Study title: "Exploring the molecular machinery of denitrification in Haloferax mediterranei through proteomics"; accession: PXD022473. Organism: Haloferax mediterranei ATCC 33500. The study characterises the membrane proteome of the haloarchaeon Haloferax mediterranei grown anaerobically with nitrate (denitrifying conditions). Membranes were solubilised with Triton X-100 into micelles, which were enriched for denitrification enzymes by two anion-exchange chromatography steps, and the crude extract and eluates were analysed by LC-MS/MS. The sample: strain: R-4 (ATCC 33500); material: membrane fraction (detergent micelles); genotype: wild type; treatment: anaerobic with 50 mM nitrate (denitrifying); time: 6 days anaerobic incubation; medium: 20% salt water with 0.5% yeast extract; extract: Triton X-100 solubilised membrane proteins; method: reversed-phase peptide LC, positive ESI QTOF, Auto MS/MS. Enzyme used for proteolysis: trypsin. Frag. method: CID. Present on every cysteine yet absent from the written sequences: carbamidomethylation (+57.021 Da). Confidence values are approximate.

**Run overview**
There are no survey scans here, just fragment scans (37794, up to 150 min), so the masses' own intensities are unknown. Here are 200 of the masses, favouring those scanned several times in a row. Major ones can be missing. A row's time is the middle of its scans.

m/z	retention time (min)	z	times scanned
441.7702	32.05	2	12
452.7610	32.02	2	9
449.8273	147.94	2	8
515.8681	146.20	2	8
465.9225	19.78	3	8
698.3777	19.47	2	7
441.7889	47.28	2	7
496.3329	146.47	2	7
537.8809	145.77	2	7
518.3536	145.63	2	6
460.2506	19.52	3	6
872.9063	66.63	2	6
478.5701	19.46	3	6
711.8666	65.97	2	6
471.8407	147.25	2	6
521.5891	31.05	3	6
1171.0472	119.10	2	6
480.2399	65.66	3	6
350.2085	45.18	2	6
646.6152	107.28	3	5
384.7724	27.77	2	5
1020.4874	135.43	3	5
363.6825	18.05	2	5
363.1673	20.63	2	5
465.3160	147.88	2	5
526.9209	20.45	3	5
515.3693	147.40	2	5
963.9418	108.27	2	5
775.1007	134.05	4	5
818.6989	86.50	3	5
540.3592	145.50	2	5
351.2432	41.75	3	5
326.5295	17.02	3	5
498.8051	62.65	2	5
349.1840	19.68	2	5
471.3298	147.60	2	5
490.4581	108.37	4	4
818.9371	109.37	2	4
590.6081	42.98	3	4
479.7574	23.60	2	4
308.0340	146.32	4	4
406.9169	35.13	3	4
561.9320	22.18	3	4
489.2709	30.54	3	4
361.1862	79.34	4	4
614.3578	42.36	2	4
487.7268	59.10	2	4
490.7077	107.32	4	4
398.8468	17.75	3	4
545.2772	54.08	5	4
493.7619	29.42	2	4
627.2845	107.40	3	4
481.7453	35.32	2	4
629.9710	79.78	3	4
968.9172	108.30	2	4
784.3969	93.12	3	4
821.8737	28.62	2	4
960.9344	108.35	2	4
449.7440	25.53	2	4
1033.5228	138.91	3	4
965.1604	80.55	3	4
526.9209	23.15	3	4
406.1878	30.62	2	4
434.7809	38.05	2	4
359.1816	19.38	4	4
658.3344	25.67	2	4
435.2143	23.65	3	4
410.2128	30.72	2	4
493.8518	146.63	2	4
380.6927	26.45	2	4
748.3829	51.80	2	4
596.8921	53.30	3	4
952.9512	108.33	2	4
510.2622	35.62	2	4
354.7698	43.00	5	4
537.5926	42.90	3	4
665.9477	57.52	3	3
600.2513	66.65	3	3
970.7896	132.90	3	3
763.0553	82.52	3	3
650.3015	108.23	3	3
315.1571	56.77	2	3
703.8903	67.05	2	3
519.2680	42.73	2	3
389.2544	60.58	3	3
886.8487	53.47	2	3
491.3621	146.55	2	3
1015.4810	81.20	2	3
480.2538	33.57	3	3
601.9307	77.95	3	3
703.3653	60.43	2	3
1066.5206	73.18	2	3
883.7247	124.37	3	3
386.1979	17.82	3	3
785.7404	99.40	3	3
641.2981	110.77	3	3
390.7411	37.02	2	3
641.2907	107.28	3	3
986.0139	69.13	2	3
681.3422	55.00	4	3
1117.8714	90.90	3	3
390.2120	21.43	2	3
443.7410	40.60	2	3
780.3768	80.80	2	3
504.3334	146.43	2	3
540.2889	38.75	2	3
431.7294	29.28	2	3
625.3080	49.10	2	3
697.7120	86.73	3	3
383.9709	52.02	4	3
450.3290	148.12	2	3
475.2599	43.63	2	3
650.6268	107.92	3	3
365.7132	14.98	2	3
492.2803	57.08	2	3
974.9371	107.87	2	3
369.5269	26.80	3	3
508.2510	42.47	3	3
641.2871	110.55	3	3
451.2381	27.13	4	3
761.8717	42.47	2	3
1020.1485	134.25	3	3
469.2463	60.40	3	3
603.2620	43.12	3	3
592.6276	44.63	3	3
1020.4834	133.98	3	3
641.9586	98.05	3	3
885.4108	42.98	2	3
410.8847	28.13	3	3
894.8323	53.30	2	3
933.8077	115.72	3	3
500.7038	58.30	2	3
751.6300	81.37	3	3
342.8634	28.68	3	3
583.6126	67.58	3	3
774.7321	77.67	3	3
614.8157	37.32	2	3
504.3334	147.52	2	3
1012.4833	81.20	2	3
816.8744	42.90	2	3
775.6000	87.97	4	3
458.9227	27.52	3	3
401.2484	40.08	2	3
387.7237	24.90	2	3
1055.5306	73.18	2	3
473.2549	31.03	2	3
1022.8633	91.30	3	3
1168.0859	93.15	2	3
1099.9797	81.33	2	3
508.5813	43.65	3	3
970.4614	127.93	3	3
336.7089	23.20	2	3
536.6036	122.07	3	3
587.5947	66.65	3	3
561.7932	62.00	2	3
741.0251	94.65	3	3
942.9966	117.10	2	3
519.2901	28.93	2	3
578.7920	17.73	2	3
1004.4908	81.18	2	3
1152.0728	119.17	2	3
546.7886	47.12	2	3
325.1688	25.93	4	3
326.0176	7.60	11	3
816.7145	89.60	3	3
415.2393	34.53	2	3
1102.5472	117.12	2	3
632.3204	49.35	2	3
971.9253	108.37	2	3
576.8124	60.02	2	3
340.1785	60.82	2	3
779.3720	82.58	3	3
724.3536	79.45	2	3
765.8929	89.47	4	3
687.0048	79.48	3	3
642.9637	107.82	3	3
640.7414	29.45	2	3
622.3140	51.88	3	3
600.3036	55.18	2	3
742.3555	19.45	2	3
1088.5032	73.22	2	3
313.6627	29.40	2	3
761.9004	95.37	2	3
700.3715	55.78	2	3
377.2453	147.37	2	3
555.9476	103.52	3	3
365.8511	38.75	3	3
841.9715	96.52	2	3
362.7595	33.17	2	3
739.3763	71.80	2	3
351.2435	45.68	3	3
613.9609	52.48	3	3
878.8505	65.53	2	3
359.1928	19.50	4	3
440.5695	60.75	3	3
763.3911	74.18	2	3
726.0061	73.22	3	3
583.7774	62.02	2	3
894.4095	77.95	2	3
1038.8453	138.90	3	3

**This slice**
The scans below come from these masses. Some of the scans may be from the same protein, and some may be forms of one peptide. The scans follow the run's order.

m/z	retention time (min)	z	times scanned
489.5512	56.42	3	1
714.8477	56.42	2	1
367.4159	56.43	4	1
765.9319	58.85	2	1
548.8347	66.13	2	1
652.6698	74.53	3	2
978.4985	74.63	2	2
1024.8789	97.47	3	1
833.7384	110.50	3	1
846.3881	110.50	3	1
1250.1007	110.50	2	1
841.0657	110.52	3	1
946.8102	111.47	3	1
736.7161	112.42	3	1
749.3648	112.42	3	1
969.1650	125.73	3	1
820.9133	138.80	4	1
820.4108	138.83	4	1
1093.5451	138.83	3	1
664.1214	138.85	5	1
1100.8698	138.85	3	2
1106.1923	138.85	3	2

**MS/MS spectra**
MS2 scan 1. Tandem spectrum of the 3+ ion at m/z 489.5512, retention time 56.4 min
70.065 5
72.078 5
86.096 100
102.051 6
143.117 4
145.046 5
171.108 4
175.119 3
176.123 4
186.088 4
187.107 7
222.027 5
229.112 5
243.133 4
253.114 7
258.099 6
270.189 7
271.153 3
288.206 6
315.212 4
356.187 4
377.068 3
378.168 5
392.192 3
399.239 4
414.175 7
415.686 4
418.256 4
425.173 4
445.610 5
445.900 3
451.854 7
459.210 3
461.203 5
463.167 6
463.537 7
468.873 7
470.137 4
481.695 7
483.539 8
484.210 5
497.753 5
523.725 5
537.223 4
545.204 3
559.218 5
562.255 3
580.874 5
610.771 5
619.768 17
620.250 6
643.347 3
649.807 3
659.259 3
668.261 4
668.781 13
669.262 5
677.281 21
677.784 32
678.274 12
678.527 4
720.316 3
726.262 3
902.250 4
Proposed peptide: IDDEEALPEELR, carrying a calcium ion in place of two protons (+37.947 Da) at an undetermined site, probability 0.90
From: Large ribosomal subunit protein uL10 (rplJ, I3R884)
Peak annotations: immonium P (70.07), immonium L/I (86.10), y1+ (175.12), y2+ (288.21), y3-H2O+ (399.24), y11+++ (451.85), y9++ (562.26), y10-H2O++ (610.77), y10++ (619.77), y5+ (643.35), y11++ (677.28), y11++ isotope (677.78)

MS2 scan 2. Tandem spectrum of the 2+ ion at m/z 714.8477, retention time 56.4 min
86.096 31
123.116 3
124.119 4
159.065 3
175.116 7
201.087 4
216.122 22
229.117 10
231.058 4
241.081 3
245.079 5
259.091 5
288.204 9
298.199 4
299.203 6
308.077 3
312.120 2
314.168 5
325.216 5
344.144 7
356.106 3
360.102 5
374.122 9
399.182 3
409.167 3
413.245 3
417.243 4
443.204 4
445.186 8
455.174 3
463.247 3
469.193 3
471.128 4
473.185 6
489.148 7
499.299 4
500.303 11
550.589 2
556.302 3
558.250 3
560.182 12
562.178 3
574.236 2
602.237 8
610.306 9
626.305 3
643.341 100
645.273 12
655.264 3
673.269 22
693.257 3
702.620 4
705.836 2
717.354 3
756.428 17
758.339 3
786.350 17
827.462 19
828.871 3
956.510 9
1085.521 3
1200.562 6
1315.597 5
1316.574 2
Against scan 1, the neutral mass is about 37.95 Da lighter. Recurring here: that scan's y1+, y2+ and y5+.
Proposed peptide: IDDEEALPEELR, probability 0.99
From: Large ribosomal subunit protein uL10 (rplJ, I3R884)
Peak annotations: immonium L/I (86.10), y1+ (175.12), internal EA (201.09), b2+ (229.12), internal EE-H2O (241.08), internal DE (245.08), internal EE (259.09), y2+ (288.20), internal EAL (314.17), b3+ (344.14), internal DEE-H2O (356.11), internal DDE (360.10), internal DEE (374.12), y3+ (417.24), b4-H2O+ (455.17), b4+ (473.19), internal DDEE (489.15), a5+ (574.24), b5+ (602.24), y5-NH3+ (626.31), y5+ (643.34), a6+ (645.27), b6-H2O+ (655.26), b6+ (673.27), precursor-H2O++ (705.84), y6+ (756.43), b7+ (786.35), y7+ (827.46), y8+ (956.51), y10+ (1200.56), y11+ (1315.60)

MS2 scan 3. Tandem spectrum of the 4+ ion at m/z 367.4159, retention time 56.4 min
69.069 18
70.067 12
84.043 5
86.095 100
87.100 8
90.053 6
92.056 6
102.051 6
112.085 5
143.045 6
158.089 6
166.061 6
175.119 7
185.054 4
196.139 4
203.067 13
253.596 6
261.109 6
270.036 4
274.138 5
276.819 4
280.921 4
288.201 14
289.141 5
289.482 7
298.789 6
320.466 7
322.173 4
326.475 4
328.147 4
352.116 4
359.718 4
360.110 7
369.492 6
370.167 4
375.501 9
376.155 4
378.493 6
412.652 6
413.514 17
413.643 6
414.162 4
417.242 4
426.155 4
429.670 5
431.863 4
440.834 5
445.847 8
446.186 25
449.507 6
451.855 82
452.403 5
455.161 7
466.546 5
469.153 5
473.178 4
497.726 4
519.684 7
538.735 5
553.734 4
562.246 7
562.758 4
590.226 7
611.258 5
Proposed peptide: IDDEEALPEELR, carrying a potassium ion in place of a proton (+37.956 Da) at an undetermined site, probability 0.50
From: Large ribosomal subunit protein uL10 (rplJ, I3R884), if the peptide is right
Peak annotations: immonium P (70.07), immonium E-H2O (84.04), immonium L/I (86.10), immonium L/I isotope (87.10), immonium R-NH3 (112.09), y1-NH3+ (158.09), y1+ (175.12), y2+ (288.20), y5++ (322.17), y3+ (417.24), b4+ (473.18), y8++ (497.73), y9-NH3++ (553.73), y9++ (562.25), y10-NH3++ (611.26)

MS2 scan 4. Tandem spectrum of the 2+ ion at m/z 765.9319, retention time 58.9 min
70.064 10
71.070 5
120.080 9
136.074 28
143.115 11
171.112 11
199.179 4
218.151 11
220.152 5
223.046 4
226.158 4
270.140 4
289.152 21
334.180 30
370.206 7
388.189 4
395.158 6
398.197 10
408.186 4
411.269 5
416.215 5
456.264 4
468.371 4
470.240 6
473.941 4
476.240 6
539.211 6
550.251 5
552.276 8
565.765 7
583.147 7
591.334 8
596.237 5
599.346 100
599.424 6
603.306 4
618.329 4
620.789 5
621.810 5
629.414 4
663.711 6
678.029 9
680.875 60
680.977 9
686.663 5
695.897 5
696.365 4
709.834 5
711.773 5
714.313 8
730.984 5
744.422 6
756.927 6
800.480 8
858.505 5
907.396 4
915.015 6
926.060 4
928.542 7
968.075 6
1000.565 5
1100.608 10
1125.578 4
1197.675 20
Proposed peptide: AVYPTAQTAPSLIAK, probability 0.35
From: Large ribosomal subunit protein uL10 (rplJ, I3R884), if the peptide is right
Peak annotations: immonium P (70.06), immonium Y (136.07), b2+ (171.11), y2+ (218.15), b3+ (334.18), y9-NH3++ (456.26), y12++ (599.35), b6+ (603.31), y13++ (680.88), precursor-H2O++ (756.93), y8+ (800.48), y9+ (928.54), y12+ (1197.68)

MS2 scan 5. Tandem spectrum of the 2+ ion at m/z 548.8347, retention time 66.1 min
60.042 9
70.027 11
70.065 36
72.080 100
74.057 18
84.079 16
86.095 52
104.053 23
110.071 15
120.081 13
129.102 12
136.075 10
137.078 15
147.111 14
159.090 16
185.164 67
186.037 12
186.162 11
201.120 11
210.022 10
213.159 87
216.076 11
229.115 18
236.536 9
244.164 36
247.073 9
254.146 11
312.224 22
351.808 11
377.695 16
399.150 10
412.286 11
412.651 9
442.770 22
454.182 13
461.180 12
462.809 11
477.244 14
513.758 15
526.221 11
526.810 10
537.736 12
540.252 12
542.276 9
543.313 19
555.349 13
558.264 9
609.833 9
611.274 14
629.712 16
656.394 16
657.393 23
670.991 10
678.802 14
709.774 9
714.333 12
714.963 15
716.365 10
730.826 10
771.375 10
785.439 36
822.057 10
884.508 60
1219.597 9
Proposed peptide: VLVELGIEPK, probability 0.99
From: Large ribosomal subunit protein uL10 (rplJ, I3R884)
Peak annotations: immonium P (70.07), immonium V (72.08), immonium K-NH3 (84.08), immonium L/I (86.10), y1-H2O+ (129.10), y1+ (147.11), a2+ (185.16), b2+ (213.16), y2+ (244.16), b3+ (312.22), y5+ (543.31), y6+ (656.39), y7+ (785.44), y8+ (884.51)

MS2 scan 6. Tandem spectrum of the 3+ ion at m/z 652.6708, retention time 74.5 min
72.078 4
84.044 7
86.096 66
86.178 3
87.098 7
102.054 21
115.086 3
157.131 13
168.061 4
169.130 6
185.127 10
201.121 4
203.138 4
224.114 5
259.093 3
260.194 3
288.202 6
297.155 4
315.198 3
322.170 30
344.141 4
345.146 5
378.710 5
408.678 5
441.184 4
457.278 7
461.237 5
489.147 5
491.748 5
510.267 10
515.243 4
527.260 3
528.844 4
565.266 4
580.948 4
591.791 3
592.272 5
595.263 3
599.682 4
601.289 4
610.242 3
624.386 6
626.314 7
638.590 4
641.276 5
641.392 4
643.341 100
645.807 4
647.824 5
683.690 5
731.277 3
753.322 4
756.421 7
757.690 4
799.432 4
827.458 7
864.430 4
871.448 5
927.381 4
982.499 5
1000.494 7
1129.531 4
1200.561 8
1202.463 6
Against scan 2, this peptide measures about 527.31 Da heavier. The peaks in common include that scan's y2+, y5+ and y7+. Shifted by that mass: that scan's b2+ to 756.42 (b7+ here), b3+ to 871.45 (b8+ here), b4+ to 1000.49 (b9+ here), b5+ to 1129.53 (b10+ here), b6+ to 1200.56 (b11+ here).
Proposed peptide: ALATK[Carbamyl]IDDEEALPEELR, probability 0.60; alternatively [Carbamyl]-ALATKIDDEEALPEELR, probability 0.10
Too few site-determining ions to place the modification firmly.
From: Large ribosomal subunit protein uL10 (rplJ, I3R884), if the peptide is right
Peak annotations, taking the likeliest candidate: immonium E-H2O (84.04), immonium L/I (86.10), immonium L/I isotope (87.10), immonium E (102.05), a2+ (157.13), b2+ (185.13), internal EE (259.09), y2+ (288.20), y5++ (322.17), internal IDD (344.14), b7++ (378.71), internal DDEE (489.15), b9-H2O++ (491.75), internal K[Carbamyl]IDD (515.24), b10++ (565.27), b11-H2O++ (591.79), b11-NH3++ (592.27), y5-NH3+ (626.31), b6+ (641.39), y5+ (643.34), b7+ (756.42), y7+ (827.46), b8+ (871.45), b9-H2O+ (982.50), b9+ (1000.49), b10+ (1129.53), b11+ (1200.56)

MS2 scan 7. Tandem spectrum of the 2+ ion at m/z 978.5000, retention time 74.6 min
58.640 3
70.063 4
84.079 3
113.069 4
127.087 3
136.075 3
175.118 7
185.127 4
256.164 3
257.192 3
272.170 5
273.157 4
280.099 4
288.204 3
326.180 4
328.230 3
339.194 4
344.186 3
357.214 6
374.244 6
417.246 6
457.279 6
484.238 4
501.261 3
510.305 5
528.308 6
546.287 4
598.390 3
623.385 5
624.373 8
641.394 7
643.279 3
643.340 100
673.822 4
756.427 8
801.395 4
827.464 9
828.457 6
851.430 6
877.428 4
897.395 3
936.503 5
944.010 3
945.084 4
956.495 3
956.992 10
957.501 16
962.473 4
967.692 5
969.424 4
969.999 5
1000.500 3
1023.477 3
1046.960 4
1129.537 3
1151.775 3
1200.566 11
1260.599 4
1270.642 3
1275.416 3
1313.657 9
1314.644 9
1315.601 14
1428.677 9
Compared with scan 2, this peptide measures about 527.30 Da heavier. Shared peaks include scan 2's y1+, y2+, y3+, y5+, y7+, y8+ and y11+. Moved by the same mass: scan 2's b2+ to 756.43 (b7+ here), b4+ to 1000.50 (b9+ here), b5+ to 1129.54 (b10+ here), b6+ to 1200.57 (b11+ here), b7+ to 1313.66 (b12+ here).
Proposed peptide: ALATK[Carbamyl]IDDEEALPEELR, probability 0.90
From: Large ribosomal subunit protein uL10 (rplJ, I3R884)
Peak annotations: immonium P (70.06), y1+ (175.12), b2+ (185.13), b3+ (256.16), internal TK[Carbamyl] (273.16), y2+ (288.20), b4+ (357.21), y3+ (417.25), internal LATK[Carbamyl] (457.28), b5-H2O+ (510.31), b5+ (528.31), y4+ (546.29), b6-H2O+ (623.39), b6-NH3+ (624.37), b6+ (641.39), y5+ (643.34), b7+ (756.43), y7+ (827.46), y15-H2O++ (877.43), y8+ (956.50), precursor-NH3++ (970.00), b9+ (1000.50), b10+ (1129.54), b11+ (1200.57), b12+ (1313.66), y11+ (1315.60), y12+ (1428.68)

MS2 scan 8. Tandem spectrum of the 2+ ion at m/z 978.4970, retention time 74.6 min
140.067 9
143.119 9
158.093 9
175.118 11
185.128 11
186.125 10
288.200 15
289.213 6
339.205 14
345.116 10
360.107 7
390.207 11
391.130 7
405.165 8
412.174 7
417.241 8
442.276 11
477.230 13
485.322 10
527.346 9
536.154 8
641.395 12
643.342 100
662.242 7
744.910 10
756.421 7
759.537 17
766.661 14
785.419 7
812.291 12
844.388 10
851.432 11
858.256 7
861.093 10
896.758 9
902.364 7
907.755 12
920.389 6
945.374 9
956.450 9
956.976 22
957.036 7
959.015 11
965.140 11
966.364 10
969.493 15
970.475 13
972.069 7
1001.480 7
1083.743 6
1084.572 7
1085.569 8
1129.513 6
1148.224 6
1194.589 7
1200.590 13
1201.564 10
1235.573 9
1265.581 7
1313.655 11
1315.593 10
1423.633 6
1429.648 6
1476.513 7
The same precursor as scan 7 and at about the same time. The peaks in common include that scan's b6+, b7+, b12+, y1+, y2+, y3+, y5+ and y11+.
Proposed peptide: ALATK[Carbamyl]IDDEEALPEELR, probability 0.65
From: Large ribosomal subunit protein uL10 (rplJ, I3R884), if the peptide is right
Peak annotations: y1-NH3+ (158.09), y1+ (175.12), b2+ (185.13), y2+ (288.20), b4-H2O+ (339.21), y3+ (417.24), b6+ (641.40), y5+ (643.34), b7+ (756.42), precursor-H2O++ (969.49), b12+ (1313.66), y11+ (1315.59)

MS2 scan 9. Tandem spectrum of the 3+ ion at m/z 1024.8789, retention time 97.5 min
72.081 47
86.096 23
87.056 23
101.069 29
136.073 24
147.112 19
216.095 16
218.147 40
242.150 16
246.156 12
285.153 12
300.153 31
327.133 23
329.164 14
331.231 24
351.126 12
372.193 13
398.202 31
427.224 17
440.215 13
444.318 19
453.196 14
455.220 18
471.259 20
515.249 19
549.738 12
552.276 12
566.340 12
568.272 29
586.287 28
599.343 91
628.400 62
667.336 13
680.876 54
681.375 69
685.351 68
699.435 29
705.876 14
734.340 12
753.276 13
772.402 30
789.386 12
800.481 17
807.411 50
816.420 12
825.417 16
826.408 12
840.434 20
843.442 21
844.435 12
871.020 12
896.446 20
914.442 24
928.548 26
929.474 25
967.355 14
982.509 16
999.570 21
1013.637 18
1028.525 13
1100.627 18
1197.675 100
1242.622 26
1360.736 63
Proposed peptide: ADIQSAVSAATNLSVNAVYPTAQTAPSLIAK, probability 0.99
From: Large ribosomal subunit protein uL10 (rplJ, I3R884)
Peak annotations: immonium V (72.08), immonium L/I (86.10), immonium N (87.06), immonium Y (136.07), y1+ (147.11), internal QS (216.10), y2+ (218.15), internal IQ (242.15), internal VNA (285.15), b3+ (300.15), y3+ (331.23), internal PTAQ (398.20), y4+ (444.32), b5+ (515.25), b6-H2O+ (568.27), b6+ (586.29), y12++ (599.34), y6+ (628.40), b7-H2O+ (667.34), y13++ (680.88), y13++ isotope (681.38), b7+ (685.35), y7+ (699.44), y8+ (800.48), b9-H2O+ (825.42), b10-H2O+ (896.45), b10+ (914.44), y9+ (928.55), y10+ (999.57), y11+ (1100.63), y12+ (1197.68), b13+ (1242.62), y13+ (1360.74)

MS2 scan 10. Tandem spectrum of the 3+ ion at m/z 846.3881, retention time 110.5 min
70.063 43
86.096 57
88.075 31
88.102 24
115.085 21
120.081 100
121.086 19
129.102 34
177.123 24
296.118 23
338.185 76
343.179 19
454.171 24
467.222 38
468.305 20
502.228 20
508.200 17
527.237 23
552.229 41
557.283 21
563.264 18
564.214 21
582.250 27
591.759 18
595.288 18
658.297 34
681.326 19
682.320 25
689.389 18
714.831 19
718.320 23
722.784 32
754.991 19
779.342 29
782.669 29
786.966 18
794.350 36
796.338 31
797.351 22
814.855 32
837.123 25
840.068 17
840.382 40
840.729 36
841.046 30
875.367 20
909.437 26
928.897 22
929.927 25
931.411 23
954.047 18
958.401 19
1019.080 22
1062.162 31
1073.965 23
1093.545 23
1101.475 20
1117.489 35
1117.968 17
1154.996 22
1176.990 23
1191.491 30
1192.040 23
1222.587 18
Proposed peptide: GVFSEGVLFEPDELAIDVDEYR + a calcium ion in place of two protons (+37.947 Da) (site open), probability 0.90
From: Large ribosomal subunit protein uL10 (rplJ, I3R884)
Peak annotations: immonium P (70.06), immonium L/I (86.10), immonium F (120.08), a2+ (129.10), y2+ (338.19), y3+ (467.22), b5-H2O+ (502.23), y4+ (582.25), y5+ (681.33), y20+++ (794.35), y6+ (796.34), precursor-H2O+++ (840.38), y7+ (909.44), y15++ (931.41), y18++ (1073.97), y9+ (1093.55), y19++ (1117.49), y10+ (1222.59)

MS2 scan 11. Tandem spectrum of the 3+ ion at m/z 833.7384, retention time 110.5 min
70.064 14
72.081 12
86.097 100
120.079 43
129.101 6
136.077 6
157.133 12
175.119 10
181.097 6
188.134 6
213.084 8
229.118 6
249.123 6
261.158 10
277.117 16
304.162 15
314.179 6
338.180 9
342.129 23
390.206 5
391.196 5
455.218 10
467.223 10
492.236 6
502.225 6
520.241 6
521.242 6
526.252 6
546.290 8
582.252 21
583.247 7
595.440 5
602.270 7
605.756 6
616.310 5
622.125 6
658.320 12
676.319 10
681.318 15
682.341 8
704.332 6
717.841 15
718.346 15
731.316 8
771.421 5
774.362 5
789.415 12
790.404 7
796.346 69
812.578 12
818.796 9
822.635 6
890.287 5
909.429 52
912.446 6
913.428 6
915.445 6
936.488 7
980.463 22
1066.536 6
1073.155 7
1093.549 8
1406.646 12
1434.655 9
Relative to scan 10, this peptide measures about 37.95 Da lighter. The peaks in common include that scan's y2+, y3+, y4+, y5+, y6+, y7+ and y9+. Shifted by that mass, divided by the ion's charge: that scan's y15++ to 912.45.
Proposed peptide: GVFSEGVLFEPDELAIDVDEYR, probability 0.99
From: Large ribosomal subunit protein uL10 (rplJ, I3R884)
Peak annotations: immonium P (70.06), immonium V (72.08), immonium L/I (86.10), immonium F (120.08), a2+ (129.10), immonium Y (136.08), y1+ (175.12), internal ID (229.12), internal FE-CO (249.12), internal LF (261.16), internal FE (277.12), b3+ (304.16), y2+ (338.18), internal EPD (342.13), b4+ (391.20), y7++ (455.22), y3+ (467.22), b5-H2O+ (502.23), b5+ (520.24), internal PDELA (526.25), y4+ (582.25), b7-H2O+ (658.32), b7+ (676.32), y5+ (681.32), y12++ (717.84), y12++ isotope (718.35), b8+ (789.42), y6+ (796.35), y7+ (909.43), y15++ (912.45), b9+ (936.49), y8+ (980.46), y9+ (1093.55), b13+ (1406.65), y12+ (1434.66)

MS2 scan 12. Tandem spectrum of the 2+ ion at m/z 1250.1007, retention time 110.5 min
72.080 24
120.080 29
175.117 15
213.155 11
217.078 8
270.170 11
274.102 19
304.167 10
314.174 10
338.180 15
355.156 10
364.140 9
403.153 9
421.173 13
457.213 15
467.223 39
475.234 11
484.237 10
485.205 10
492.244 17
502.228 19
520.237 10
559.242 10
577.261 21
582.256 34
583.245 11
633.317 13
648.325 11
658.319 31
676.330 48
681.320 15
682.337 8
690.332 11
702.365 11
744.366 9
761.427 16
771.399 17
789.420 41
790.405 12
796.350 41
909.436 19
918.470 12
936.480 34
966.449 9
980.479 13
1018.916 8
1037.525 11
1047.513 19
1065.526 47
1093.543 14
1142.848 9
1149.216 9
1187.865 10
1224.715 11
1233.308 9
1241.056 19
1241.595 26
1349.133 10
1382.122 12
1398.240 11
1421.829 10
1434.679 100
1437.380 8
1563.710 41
Same neutral mass as scan 11, at another charge and at about the same time. Shared peaks include scan 11's y3+, y4+, y5+, y6+, y7+, y8+, y9+ and y12+.
Proposed peptide: GVFSEGVLFEPDELAIDVDEYR, probability 0.99
From: Large ribosomal subunit protein uL10 (rplJ, I3R884)
Peak annotations: immonium V (72.08), immonium F (120.08), y1+ (175.12), internal SEG (274.10), b3+ (304.17), y2+ (338.18), internal FSEG (421.17), y3+ (467.22), a5+ (492.24), b5-H2O+ (502.23), b5+ (520.24), b6-H2O+ (559.24), b6+ (577.26), y4+ (582.26), b7-H2O+ (658.32), b7+ (676.33), y5+ (681.32), b8-H2O+ (771.40), b8+ (789.42), y6+ (796.35), y7+ (909.44), b9-H2O+ (918.47), b9+ (936.48), y8+ (980.48), a10+ (1037.53), b10-H2O+ (1047.51), b10+ (1065.53), y9+ (1093.54), precursor-NH3++ (1241.60), y12+ (1434.68), y13+ (1563.71)

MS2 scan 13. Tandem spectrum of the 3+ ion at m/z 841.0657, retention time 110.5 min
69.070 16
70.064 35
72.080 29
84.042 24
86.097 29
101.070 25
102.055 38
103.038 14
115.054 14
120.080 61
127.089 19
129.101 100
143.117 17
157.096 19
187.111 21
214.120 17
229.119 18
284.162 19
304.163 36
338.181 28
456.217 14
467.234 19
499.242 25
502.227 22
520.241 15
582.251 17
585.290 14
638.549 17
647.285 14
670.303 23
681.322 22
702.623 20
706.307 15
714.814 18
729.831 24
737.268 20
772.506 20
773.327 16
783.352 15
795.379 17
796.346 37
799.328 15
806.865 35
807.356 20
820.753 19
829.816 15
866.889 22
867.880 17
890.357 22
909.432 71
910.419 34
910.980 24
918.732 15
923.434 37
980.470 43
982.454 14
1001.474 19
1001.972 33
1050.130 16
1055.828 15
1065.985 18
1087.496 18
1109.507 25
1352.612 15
Relative to scan 11, this peptide measures about 21.98 Da heavier. Shared peaks include scan 11's b5+, y2+, y3+, y4+, y5+, y6+, y7+ and y8+. Moved by the same mass, divided by the ion's charge: scan 11's y15++ to 923.43.
Proposed peptide: GVFSEGVLFEPDELAIDVDEYR, carrying a sodium ion in place of a proton (+21.982 Da) at an undetermined site, probability 0.90
From: Large ribosomal subunit protein uL10 (rplJ, I3R884)
Peak annotations: immonium P (70.06), immonium V (72.08), immonium L/I (86.10), immonium E (102.06), immonium F (120.08), a2+ (129.10), b2+ (157.10), internal ID (229.12), b3+ (304.16), y2+ (338.18), y3+ (467.23), b5-H2O+ (502.23), b5+ (520.24), y4+ (582.25), y5+ (681.32), y6+ (796.35), y14++ (866.89), y7+ (909.43), y15++ (923.43), y8+ (980.47), y17++ (1001.47), y17++ isotope (1001.97), y18++ (1065.99), b10+ (1087.50), y19++ (1109.51)

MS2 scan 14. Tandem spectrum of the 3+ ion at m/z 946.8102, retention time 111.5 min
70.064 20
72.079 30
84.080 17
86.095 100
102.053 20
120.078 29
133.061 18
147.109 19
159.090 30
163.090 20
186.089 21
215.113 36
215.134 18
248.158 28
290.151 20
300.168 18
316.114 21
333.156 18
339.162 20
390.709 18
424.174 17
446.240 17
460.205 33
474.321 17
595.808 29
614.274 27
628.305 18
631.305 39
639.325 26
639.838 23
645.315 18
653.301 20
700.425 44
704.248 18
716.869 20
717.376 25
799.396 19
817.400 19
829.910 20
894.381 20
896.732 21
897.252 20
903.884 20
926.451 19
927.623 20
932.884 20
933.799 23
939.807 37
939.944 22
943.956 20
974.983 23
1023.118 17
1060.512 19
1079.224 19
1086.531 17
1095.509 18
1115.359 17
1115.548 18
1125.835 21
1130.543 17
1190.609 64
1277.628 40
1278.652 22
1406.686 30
Proposed peptide: ATSEAK[Carbamyl]SVGLFANIESPDFMPELITK, probability 0.40
From: Large ribosomal subunit protein uL10 (rplJ, I3R884), if the peptide is right
Peak annotations: immonium P (70.06), immonium V (72.08), immonium K-NH3 (84.08), immonium L/I (86.10), immonium E (102.05), y2+ (248.16), internal FAN (333.16), internal LFAN (446.24), b5+ (460.21), y4+ (474.32), y10++ (595.81), b6-NH3+ (614.27), b6+ (631.31), y11++ (639.33), y6+ (700.43), b14++ (716.87), b14++ isotope (717.38), b8-H2O+ (799.40), b8+ (817.40), y16++ (926.45), y10+ (1190.61), y11+ (1277.63), y12+ (1406.69)

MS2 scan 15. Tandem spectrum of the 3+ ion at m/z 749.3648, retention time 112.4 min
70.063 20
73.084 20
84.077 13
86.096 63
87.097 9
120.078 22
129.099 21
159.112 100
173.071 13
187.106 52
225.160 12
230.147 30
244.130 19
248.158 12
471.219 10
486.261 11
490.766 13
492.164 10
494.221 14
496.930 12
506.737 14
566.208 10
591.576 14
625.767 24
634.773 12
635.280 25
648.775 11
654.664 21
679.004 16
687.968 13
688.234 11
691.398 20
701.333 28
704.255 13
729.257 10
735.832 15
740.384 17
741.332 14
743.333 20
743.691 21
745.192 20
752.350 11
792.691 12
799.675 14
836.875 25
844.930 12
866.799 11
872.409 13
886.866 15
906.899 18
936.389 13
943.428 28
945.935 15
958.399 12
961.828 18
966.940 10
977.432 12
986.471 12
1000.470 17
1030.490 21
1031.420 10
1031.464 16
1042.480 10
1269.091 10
Proposed peptide: unidentified

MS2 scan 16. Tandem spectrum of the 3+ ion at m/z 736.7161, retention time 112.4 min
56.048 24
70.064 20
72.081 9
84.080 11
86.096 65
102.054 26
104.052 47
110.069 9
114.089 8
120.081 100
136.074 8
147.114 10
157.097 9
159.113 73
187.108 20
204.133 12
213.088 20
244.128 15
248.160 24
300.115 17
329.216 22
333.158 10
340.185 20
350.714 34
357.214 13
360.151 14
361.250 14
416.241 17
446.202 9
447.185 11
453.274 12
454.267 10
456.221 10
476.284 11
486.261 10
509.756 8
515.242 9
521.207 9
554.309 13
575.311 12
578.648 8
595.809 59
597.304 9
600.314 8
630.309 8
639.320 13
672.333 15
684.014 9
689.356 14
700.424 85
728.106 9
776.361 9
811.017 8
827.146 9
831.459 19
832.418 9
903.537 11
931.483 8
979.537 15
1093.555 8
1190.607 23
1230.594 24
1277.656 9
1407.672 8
Proposed peptide: SVGLFANIESPDFMPELITK, probability 0.99
From: Large ribosomal subunit protein uL10 (rplJ, I3R884)
Peak annotations: immonium P (70.06), immonium V (72.08), immonium K-NH3 (84.08), immonium L/I (86.10), immonium E (102.05), immonium M (104.05), immonium F (120.08), y1+ (147.11), internal VG (157.10), a2+ (159.11), b2+ (187.11), internal PD (213.09), b3+ (244.13), y2+ (248.16), internal SPD (300.12), a4+ (329.22), internal PEL (340.19), y6++ (350.71), b4+ (357.21), y3+ (361.25), y7++ (416.24), internal SPDF (447.19), b5-H2O+ (486.26), b6+ (575.31), y10++ (595.81), y11-H2O++ (630.31), y11++ (639.32), b7-NH3+ (672.33), b7+ (689.36), y6+ (700.42), y7+ (831.46), b9+ (931.48), y9+ (1093.56), y10+ (1190.61), b12+ (1230.59), y11+ (1277.66)

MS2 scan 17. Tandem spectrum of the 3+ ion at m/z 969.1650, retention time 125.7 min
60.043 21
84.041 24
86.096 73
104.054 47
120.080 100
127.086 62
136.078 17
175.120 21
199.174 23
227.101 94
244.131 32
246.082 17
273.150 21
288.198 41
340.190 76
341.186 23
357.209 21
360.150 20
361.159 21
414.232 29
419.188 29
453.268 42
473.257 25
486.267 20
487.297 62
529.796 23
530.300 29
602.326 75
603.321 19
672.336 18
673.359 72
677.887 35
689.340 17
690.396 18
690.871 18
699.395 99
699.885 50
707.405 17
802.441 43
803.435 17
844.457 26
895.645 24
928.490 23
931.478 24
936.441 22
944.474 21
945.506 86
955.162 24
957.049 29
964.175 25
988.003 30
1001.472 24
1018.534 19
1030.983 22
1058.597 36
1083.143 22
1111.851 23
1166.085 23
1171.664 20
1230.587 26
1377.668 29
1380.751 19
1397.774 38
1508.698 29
Relative to scan 16, this peptide measures about 697.35 Da heavier. The peaks in common include that scan's b3+, b4+, b9+ and b12+. Moved by the same mass, divided by the ion's charge: that scan's y1+ to 844.46 (y7+ here), y2+ to 945.51 (y8+ here), y3+ to 1058.60 (y9+ here), y6+ to 1397.77 (y12+ here), y6++ to 699.40 (y12++ here).
Proposed peptide: SVGLFANIESPDFMPELITK[Carbamyl]ADAQLR, probability 0.90
From: Large ribosomal subunit protein uL10 (rplJ, I3R884)
Peak annotations: immonium S (60.04), immonium L/I (86.10), immonium M (104.05), immonium F (120.08), y1+ (175.12), internal PE (227.10), b3+ (244.13), y2+ (288.20), b4+ (357.21), internal PELI (453.27), y8++ (473.26), b5-H2O+ (486.27), y4+ (487.30), y9++ (529.80), y9++ isotope (530.30), y5+ (602.33), b7-NH3+ (672.34), y6+ (673.36), y12-H2O++ (690.40), y12-NH3++ (690.87), y12++ (699.40), b8+ (802.44), y7+ (844.46), y8-NH3+ (928.49), b9+ (931.48), y16++ (944.47), y8+ (945.51), y17++ (988.00), b10+ (1018.53), y9+ (1058.60), y20++ (1166.09), y10+ (1171.66), b12+ (1230.59), b13+ (1377.67), y12-NH3+ (1380.75), y12+ (1397.77), b14+ (1508.70)

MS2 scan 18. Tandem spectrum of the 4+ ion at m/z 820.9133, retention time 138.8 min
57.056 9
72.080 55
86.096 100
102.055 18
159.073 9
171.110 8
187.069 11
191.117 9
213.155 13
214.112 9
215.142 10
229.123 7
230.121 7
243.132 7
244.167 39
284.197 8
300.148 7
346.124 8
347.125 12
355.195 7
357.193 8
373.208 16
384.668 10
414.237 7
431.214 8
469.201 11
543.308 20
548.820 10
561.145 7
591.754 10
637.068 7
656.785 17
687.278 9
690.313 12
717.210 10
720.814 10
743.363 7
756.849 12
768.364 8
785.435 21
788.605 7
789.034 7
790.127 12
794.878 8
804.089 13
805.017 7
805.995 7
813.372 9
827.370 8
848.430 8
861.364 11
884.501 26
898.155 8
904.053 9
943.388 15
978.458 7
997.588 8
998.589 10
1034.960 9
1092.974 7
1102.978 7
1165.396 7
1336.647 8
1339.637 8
Proposed peptide: VTEDSHVLDEGEEVSEELANVLVELGIEPK at M+2, probability 0.85; alternatively VTEDSHVLDEGEEVSEELAN[Deamidated]VLVELGIEPK at M+1, probability 0.05
A deamidated peptide is hard to tell from a heavier isotope of the unmodified one.
From: Large ribosomal subunit protein uL10 (rplJ, I3R884)
Peak annotations, taking the likeliest candidate: immonium V (72.08), immonium L/I (86.10), immonium E (102.06), internal EG (187.07), internal EL (243.13), y2+ (244.17), internal LGI (284.20), internal TED (346.12), y3-H2O+ (355.20), y3+ (373.21), y5+ (543.31), b13++ (720.81), b7+ (768.36), y7+ (785.44), y8+ (884.50), b9-H2O+ (978.46), y9+ (997.59), y9+ isotope (998.59), b19++ (1034.96)

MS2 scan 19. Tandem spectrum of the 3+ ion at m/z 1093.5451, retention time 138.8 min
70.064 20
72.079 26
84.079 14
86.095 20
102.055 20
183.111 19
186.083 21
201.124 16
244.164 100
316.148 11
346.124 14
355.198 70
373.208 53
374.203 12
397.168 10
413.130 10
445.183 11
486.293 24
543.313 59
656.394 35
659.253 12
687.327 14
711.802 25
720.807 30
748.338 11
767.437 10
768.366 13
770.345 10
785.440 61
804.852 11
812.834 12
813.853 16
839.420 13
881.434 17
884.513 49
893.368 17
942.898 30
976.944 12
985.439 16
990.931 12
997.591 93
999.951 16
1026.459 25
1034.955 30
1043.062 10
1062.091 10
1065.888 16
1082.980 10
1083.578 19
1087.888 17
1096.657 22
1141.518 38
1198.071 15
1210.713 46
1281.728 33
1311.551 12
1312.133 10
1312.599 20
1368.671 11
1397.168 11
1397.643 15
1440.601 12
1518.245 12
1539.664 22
Relative to scan 5, this peptide measures about 2181.96 Da heavier. Recurring here: that scan's y2+, y5+, y6+, y7+ and y8+.
Proposed peptide: VTEDSHVLDEGEEVSEELANVLVELGIEPK, probability 0.99
From: Large ribosomal subunit protein uL10 (rplJ, I3R884)
Peak annotations: immonium P (70.06), immonium V (72.08), immonium L/I (86.10), immonium E (102.06), b2-H2O+ (183.11), b2+ (201.12), y2+ (244.16), internal EVS (316.15), internal TED (346.12), y3-H2O+ (355.20), y3+ (373.21), y4+ (486.29), y5+ (543.31), y6+ (656.39), b13-H2O++ (711.80), b13++ (720.81), y7-H2O+ (767.44), b7+ (768.37), b14++ (770.35), y7+ (785.44), b15-H2O++ (804.85), b15++ (813.85), b8+ (881.43), y8+ (884.51), b17++ (942.90), y9+ (997.59), b19++ (1034.96), b20-H2O++ (1082.98), precursor-NH3+++ (1087.89), y10+ (1096.66), b21++ (1141.52), b22++ (1198.07), y11+ (1210.71), y12+ (1281.73), b12+ (1311.55), b24++ (1312.13), b25++ (1368.67), b26++ (1397.17), b13+ (1440.60), b28++ (1518.25), b14+ (1539.66)

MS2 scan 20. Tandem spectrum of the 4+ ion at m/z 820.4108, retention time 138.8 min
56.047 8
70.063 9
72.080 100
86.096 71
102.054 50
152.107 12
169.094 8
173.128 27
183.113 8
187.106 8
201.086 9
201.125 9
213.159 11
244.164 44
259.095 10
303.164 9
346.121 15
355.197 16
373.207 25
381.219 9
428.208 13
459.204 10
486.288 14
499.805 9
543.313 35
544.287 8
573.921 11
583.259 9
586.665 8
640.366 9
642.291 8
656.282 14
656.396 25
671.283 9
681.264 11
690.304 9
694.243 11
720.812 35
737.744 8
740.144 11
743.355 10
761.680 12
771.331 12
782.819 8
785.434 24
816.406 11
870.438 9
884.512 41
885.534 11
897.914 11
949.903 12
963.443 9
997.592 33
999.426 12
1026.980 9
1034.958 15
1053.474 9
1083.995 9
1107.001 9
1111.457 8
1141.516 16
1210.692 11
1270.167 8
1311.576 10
The same neutral mass as scan 19, in a different charge state and at about the same time. The peaks in common include that scan's y3+, y4+, y5+, y6+, y7+, y8+, y9+ and y11+.
Proposed peptide: VTEDSHVLDEGEEVSEELANVLVELGIEPK, probability 0.90
From: Large ribosomal subunit protein uL10 (rplJ, I3R884)
Peak annotations: immonium P (70.06), immonium V (72.08), immonium L/I (86.10), immonium E (102.05), a2+ (173.13), b2-H2O+ (183.11), y3++ (187.11), b2+ (201.13), internal VL (213.16), y2+ (244.16), internal TED (346.12), y3-H2O+ (355.20), y3+ (373.21), internal SEEL (459.20), y4+ (486.29), y5+ (543.31), b12++ (656.28), y6+ (656.40), b13++ (720.81), y7+ (785.43), y8+ (884.51), y9+ (997.59), b18++ (999.43), b19++ (1034.96), b21++ (1141.52), y11+ (1210.69), b12+ (1311.58)

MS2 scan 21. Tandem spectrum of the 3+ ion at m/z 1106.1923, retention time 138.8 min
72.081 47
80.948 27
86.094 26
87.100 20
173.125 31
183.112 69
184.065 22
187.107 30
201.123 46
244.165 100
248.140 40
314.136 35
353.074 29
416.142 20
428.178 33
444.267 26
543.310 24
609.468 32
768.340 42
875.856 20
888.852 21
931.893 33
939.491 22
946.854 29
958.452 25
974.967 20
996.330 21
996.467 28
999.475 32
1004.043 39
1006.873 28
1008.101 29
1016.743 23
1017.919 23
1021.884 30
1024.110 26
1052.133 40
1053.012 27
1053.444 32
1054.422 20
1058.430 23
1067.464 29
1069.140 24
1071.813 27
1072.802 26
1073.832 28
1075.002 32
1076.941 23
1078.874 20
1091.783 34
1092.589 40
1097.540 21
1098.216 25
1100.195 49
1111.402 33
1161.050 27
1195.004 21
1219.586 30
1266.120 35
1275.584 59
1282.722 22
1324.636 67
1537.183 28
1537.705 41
Proposed peptide: unassigned

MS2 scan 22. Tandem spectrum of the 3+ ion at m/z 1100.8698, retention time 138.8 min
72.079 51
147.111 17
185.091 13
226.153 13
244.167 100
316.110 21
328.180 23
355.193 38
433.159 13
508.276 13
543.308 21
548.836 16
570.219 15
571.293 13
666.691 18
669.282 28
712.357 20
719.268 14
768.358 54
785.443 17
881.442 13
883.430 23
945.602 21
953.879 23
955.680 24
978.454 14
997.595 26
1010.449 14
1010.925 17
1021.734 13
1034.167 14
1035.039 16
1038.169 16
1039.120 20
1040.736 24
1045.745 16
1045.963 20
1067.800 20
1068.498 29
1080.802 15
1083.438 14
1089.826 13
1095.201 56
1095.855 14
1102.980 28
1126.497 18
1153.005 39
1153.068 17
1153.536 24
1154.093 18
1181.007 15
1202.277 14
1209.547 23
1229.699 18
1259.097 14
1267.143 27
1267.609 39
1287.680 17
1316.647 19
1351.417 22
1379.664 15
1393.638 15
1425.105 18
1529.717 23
Proposed peptide: VTEDSHVLDEGEEVSEELANVLVELGIEPK + a sodium ion in place of a proton (+21.982 Da) (site open), probability 0.40
From: Large ribosomal subunit protein uL10 (rplJ, I3R884), if the peptide is right
Peak annotations: immonium V (72.08), y1+ (147.11), y2+ (244.17), y3-H2O+ (355.19), internal TEDS (433.16), y5+ (543.31), y10++ (548.84), b6+ (669.28), b7+ (768.36), y7+ (785.44), b8+ (881.44), b17++ (953.88), b9-H2O+ (978.45), y9+ (997.60), b18++ (1010.45), y28+++ (1034.17), b19++ (1045.96), precursor-NH3+++ (1095.20), b20++ (1102.98), y21++ (1153.07), y23++ (1267.14), y24++ (1316.65), b25++ (1379.66)

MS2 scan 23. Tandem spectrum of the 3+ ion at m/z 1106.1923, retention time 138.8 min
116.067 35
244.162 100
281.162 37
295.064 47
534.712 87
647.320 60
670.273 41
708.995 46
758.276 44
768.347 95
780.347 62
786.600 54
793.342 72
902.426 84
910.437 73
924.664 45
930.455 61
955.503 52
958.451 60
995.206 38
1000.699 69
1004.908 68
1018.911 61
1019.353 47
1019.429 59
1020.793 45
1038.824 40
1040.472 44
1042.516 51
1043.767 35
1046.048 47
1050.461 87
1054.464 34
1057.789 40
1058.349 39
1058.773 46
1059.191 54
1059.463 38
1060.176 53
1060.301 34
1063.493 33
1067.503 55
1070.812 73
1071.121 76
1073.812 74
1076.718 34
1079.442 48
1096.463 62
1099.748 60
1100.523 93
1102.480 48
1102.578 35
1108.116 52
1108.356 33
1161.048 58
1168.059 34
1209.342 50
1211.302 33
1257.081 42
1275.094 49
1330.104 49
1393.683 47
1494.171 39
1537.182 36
Proposed peptide: unidentified

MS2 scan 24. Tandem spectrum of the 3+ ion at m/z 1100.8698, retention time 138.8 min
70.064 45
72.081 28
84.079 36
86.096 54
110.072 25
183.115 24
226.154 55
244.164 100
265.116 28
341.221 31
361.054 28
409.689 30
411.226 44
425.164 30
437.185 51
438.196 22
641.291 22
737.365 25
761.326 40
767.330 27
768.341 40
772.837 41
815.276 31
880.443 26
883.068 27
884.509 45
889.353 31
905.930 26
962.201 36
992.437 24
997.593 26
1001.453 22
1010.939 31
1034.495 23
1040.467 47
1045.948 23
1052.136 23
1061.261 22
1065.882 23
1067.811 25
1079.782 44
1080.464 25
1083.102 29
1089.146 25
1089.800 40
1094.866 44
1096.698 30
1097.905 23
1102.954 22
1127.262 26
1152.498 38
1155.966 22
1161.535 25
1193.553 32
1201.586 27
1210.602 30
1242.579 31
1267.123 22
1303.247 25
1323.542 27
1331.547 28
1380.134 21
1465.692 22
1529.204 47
Proposed peptide: VTEDSHVLDEGEEVSEELANVLVELGIEPK and a sodium ion in place of a proton (+21.982 Da), position not fixed by the fragments, probability 0.40
From: Large ribosomal subunit protein uL10 (rplJ, I3R884), if the peptide is right
Peak annotations: immonium P (70.06), immonium V (72.08), immonium K-NH3 (84.08), immonium L/I (86.10), immonium H (110.07), b2-H2O+ (183.12), y2-H2O+ (226.15), y2+ (244.16), b7+ (768.34), y8+ (884.51), b16++ (889.35), y9+ (997.59), b19++ (1045.95), precursor-H2O+++ (1094.87), b20++ (1102.95), b21++ (1152.50), y22-H2O++ (1201.59), y22++ (1210.60), y23++ (1267.12), b28++ (1529.20)

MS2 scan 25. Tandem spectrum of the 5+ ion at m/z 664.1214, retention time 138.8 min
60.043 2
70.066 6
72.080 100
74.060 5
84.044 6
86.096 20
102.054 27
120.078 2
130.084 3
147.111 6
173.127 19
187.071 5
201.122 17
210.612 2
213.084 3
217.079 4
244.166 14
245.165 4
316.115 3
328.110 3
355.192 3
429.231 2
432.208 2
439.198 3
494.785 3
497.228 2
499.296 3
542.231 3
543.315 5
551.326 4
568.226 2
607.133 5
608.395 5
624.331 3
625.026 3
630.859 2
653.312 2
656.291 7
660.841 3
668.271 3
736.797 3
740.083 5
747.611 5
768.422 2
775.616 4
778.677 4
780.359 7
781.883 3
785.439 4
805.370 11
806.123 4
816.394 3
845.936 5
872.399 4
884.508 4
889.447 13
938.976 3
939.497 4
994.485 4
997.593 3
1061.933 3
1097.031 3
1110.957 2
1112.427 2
Proposed peptide: VTEDSHVLDEGEEVSEELANVLVELGIEPK, carrying a potassium ion in place of a proton (+37.956 Da) at an undetermined site, probability 0.40
From: Large ribosomal subunit protein uL10 (rplJ, I3R884), if the peptide is right
Peak annotations: immonium P (70.07), immonium V (72.08), y1++ (74.06), immonium E-H2O (84.04), immonium L/I (86.10), immonium E (102.05), y1-NH3+ (130.08), y1+ (147.11), a2+ (173.13), internal EG (187.07), b2+ (201.12), y2+ (244.17), internal EGE (316.12), y3-H2O+ (355.19), b8-H2O++ (432.21), y9++ (499.30), y5+ (543.32), b12++ (656.29), y7-NH3+ (768.42), y7+ (785.44), y15++ (845.94), y8+ (884.51), y16++ (889.45), y17++ (938.98), y18-H2O++ (994.49), y9+ (997.59), b20++ (1110.96)

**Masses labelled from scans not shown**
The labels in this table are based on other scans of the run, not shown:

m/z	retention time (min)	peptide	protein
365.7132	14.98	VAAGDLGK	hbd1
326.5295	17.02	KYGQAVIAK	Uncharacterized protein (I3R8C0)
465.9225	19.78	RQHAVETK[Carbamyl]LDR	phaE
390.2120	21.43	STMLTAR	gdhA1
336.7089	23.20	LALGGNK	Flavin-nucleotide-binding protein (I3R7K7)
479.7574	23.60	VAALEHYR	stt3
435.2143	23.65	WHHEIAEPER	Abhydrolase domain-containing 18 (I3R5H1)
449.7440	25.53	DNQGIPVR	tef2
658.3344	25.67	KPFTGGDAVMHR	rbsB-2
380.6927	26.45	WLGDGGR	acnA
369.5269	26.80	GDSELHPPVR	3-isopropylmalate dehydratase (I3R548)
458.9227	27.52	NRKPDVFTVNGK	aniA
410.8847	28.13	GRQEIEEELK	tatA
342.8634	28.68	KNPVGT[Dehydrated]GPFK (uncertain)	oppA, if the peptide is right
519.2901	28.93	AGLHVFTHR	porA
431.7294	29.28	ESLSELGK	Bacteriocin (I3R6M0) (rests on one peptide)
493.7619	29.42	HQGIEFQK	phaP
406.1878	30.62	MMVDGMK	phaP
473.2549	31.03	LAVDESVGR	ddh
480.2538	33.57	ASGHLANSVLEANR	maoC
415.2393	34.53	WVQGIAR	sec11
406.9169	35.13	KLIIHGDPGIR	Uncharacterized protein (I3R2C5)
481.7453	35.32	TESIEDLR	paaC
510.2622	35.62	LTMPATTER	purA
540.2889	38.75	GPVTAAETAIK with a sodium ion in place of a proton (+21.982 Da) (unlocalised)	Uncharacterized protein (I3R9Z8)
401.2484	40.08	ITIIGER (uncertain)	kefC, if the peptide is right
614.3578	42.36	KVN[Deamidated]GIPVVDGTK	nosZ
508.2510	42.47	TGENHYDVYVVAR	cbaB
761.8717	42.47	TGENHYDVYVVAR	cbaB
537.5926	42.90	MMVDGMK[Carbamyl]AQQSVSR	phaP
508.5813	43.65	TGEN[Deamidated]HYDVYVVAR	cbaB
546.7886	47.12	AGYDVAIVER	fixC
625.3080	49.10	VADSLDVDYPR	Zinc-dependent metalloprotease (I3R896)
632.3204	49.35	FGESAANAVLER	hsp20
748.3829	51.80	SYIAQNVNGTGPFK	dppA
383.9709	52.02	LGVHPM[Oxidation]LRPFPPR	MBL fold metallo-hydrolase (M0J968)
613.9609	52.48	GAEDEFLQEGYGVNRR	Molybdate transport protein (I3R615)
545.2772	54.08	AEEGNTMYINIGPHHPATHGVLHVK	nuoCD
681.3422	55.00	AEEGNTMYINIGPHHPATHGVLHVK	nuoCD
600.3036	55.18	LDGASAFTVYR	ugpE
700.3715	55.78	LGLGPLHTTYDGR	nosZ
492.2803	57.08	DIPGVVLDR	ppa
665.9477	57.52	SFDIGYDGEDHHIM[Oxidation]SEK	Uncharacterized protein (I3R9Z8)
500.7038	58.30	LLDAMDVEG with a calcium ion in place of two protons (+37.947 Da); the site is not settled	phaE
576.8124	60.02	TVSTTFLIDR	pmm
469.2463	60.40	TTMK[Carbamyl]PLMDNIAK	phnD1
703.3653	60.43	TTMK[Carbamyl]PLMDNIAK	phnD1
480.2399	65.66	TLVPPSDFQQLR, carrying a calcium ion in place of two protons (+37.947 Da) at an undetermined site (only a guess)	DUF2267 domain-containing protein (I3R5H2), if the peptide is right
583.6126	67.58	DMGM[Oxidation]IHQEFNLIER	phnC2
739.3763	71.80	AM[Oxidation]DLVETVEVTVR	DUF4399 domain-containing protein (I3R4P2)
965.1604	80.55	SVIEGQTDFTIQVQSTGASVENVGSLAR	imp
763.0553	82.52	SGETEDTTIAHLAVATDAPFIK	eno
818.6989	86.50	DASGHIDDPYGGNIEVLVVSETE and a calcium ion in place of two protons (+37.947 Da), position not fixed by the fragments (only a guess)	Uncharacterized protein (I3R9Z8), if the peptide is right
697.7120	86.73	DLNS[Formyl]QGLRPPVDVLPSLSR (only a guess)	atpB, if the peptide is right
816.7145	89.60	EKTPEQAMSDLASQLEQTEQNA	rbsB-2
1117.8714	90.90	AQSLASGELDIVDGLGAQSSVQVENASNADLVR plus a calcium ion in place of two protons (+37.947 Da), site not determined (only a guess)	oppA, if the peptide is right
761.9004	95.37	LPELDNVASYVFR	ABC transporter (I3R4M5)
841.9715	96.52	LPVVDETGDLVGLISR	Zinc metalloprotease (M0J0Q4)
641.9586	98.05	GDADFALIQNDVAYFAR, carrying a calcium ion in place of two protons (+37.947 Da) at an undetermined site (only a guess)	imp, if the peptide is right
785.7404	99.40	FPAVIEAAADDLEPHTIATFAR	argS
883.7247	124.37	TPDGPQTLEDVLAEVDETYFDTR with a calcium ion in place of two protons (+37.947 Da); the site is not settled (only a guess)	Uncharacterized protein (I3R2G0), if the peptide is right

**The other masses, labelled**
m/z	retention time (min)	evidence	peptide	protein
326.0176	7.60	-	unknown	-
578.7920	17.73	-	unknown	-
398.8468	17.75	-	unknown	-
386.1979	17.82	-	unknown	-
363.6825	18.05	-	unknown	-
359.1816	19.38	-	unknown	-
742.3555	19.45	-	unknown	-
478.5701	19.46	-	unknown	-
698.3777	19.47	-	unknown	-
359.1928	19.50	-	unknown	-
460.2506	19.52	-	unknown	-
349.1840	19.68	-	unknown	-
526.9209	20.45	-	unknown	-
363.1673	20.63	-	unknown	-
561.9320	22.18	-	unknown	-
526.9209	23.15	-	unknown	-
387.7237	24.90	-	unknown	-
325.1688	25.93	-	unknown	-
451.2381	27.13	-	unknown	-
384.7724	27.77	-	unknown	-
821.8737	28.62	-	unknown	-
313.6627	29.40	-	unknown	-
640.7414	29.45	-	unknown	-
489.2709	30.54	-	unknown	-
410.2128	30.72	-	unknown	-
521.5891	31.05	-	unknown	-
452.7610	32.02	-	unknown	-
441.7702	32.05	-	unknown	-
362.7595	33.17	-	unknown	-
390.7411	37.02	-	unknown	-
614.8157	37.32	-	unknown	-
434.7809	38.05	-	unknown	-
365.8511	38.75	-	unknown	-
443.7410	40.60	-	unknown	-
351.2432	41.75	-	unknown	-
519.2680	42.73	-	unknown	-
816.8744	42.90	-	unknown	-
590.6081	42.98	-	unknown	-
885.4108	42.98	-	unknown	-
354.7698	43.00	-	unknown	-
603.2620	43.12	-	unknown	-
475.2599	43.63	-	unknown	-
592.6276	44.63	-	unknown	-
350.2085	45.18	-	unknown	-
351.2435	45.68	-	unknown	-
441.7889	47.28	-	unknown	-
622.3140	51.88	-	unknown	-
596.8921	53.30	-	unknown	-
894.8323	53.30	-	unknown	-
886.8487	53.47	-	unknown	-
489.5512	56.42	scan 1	IDDEEALPEELR and a calcium ion in place of two protons (+37.947 Da), position not fixed by the fragments	rplJ
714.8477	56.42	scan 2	IDDEEALPEELR	rplJ
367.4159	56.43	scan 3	IDDEEALPEELR and a potassium ion in place of a proton (+37.956 Da), position not fixed by the fragments (only a guess)	rplJ, if the peptide is right
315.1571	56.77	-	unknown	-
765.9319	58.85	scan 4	AVYPTAQTAPSLIAK (only a guess)	rplJ, if the peptide is right
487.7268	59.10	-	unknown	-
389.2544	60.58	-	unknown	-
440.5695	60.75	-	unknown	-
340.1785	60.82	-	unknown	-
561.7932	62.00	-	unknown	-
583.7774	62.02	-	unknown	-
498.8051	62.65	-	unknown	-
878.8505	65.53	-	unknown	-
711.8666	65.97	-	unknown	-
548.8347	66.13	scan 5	VLVELGIEPK	rplJ
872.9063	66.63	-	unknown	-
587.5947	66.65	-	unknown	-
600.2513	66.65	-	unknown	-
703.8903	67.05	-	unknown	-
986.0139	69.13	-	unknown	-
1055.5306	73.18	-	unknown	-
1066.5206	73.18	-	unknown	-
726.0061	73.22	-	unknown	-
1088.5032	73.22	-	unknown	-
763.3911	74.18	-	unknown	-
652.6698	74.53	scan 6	ALATK[Carbamyl]IDDEEALPEELR (uncertain)	rplJ, if the peptide is right
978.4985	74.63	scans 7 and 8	ALATK[Carbamyl]IDDEEALPEELR	rplJ
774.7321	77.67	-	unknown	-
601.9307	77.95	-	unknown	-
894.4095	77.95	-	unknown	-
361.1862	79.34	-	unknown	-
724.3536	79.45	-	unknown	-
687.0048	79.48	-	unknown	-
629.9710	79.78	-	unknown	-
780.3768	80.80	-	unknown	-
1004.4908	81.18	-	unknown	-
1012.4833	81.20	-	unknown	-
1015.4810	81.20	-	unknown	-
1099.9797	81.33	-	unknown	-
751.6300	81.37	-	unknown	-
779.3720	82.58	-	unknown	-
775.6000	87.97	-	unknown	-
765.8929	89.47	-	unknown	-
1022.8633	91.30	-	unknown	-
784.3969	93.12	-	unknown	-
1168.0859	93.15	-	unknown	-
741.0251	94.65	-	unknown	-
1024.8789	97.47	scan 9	ADIQSAVSAATNLSVNAVYPTAQTAPSLIAK	rplJ
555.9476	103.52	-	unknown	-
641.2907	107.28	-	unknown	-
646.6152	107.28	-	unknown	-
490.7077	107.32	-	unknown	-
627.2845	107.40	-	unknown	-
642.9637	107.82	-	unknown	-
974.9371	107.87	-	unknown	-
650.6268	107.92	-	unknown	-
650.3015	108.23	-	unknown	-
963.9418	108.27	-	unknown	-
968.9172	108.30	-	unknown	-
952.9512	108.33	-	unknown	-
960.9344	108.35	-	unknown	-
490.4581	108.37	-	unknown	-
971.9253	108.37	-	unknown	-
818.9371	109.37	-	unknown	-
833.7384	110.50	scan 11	GVFSEGVLFEPDELAIDVDEYR	rplJ
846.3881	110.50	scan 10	GVFSEGVLFEPDELAIDVDEYR and a calcium ion in place of two protons (+37.947 Da), position not fixed by the fragments	rplJ
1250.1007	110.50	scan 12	GVFSEGVLFEPDELAIDVDEYR	rplJ
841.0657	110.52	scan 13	GVFSEGVLFEPDELAIDVDEYR, carrying a sodium ion in place of a proton (+21.982 Da) at an undetermined site	rplJ
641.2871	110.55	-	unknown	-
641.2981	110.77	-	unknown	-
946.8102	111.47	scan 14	ATSEAK[Carbamyl]SVGLFANIESPDFMPELITK (only a guess)	rplJ, if the peptide is right
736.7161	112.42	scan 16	SVGLFANIESPDFMPELITK	rplJ
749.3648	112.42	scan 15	unknown	-
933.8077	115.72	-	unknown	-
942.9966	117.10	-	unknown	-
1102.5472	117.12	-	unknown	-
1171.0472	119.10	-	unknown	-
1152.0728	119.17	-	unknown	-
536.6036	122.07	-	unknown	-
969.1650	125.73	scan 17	SVGLFANIESPDFMPELITK[Carbamyl]ADAQLR	rplJ
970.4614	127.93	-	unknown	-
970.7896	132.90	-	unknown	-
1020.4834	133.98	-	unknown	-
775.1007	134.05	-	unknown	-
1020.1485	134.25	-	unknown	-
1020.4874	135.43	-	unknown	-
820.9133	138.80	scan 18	VTEDSHVLDEGEEVSEELANVLVELGIEPK at M+2	rplJ
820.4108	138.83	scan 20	VTEDSHVLDEGEEVSEELANVLVELGIEPK	rplJ
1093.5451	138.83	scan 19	VTEDSHVLDEGEEVSEELANVLVELGIEPK	rplJ
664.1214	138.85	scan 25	VTEDSHVLDEGEEVSEELANVLVELGIEPK with a potassium ion in place of a proton (+37.956 Da); the site is not settled (only a guess)	rplJ, if the peptide is right
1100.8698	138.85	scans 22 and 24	VTEDSHVLDEGEEVSEELANVLVELGIEPK and a sodium ion in place of a proton (+21.982 Da), position not fixed by the fragments (only a guess)	rplJ, if the peptide is right
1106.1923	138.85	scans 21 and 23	unknown	-
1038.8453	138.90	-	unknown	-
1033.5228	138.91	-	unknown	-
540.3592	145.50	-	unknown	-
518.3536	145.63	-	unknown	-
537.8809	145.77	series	probably an ethoxylated polymer, one of a series with steps of C2H4O	-
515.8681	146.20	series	probably an ethoxylated polymer, one of a series with steps of C2H4O	-
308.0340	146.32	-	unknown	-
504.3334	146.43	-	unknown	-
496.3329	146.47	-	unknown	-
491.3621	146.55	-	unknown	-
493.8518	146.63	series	probably an ethoxylated polymer, one of a series with steps of C2H4O	-
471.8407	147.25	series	probably an ethoxylated polymer, one of a series with steps of C2H4O	-
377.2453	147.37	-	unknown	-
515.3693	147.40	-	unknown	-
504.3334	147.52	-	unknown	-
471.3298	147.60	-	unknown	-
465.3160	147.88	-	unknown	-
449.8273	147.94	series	probably an ethoxylated polymer, one of a series with steps of C2H4O	-
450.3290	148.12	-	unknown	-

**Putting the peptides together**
- Scans 1, 2, 5, 7, 9, 10, 11, 12, 13, 16, 17, 18, 19 and 20: 8 peptides of Large ribosomal subunit protein uL10 (rplJ, I3R884). These scans cover residues 158-187, 195-247 and 254-296 of its 344 residues. Scans 3, 4, 6, 8, 14, 22, 24 and 25 may belong here too.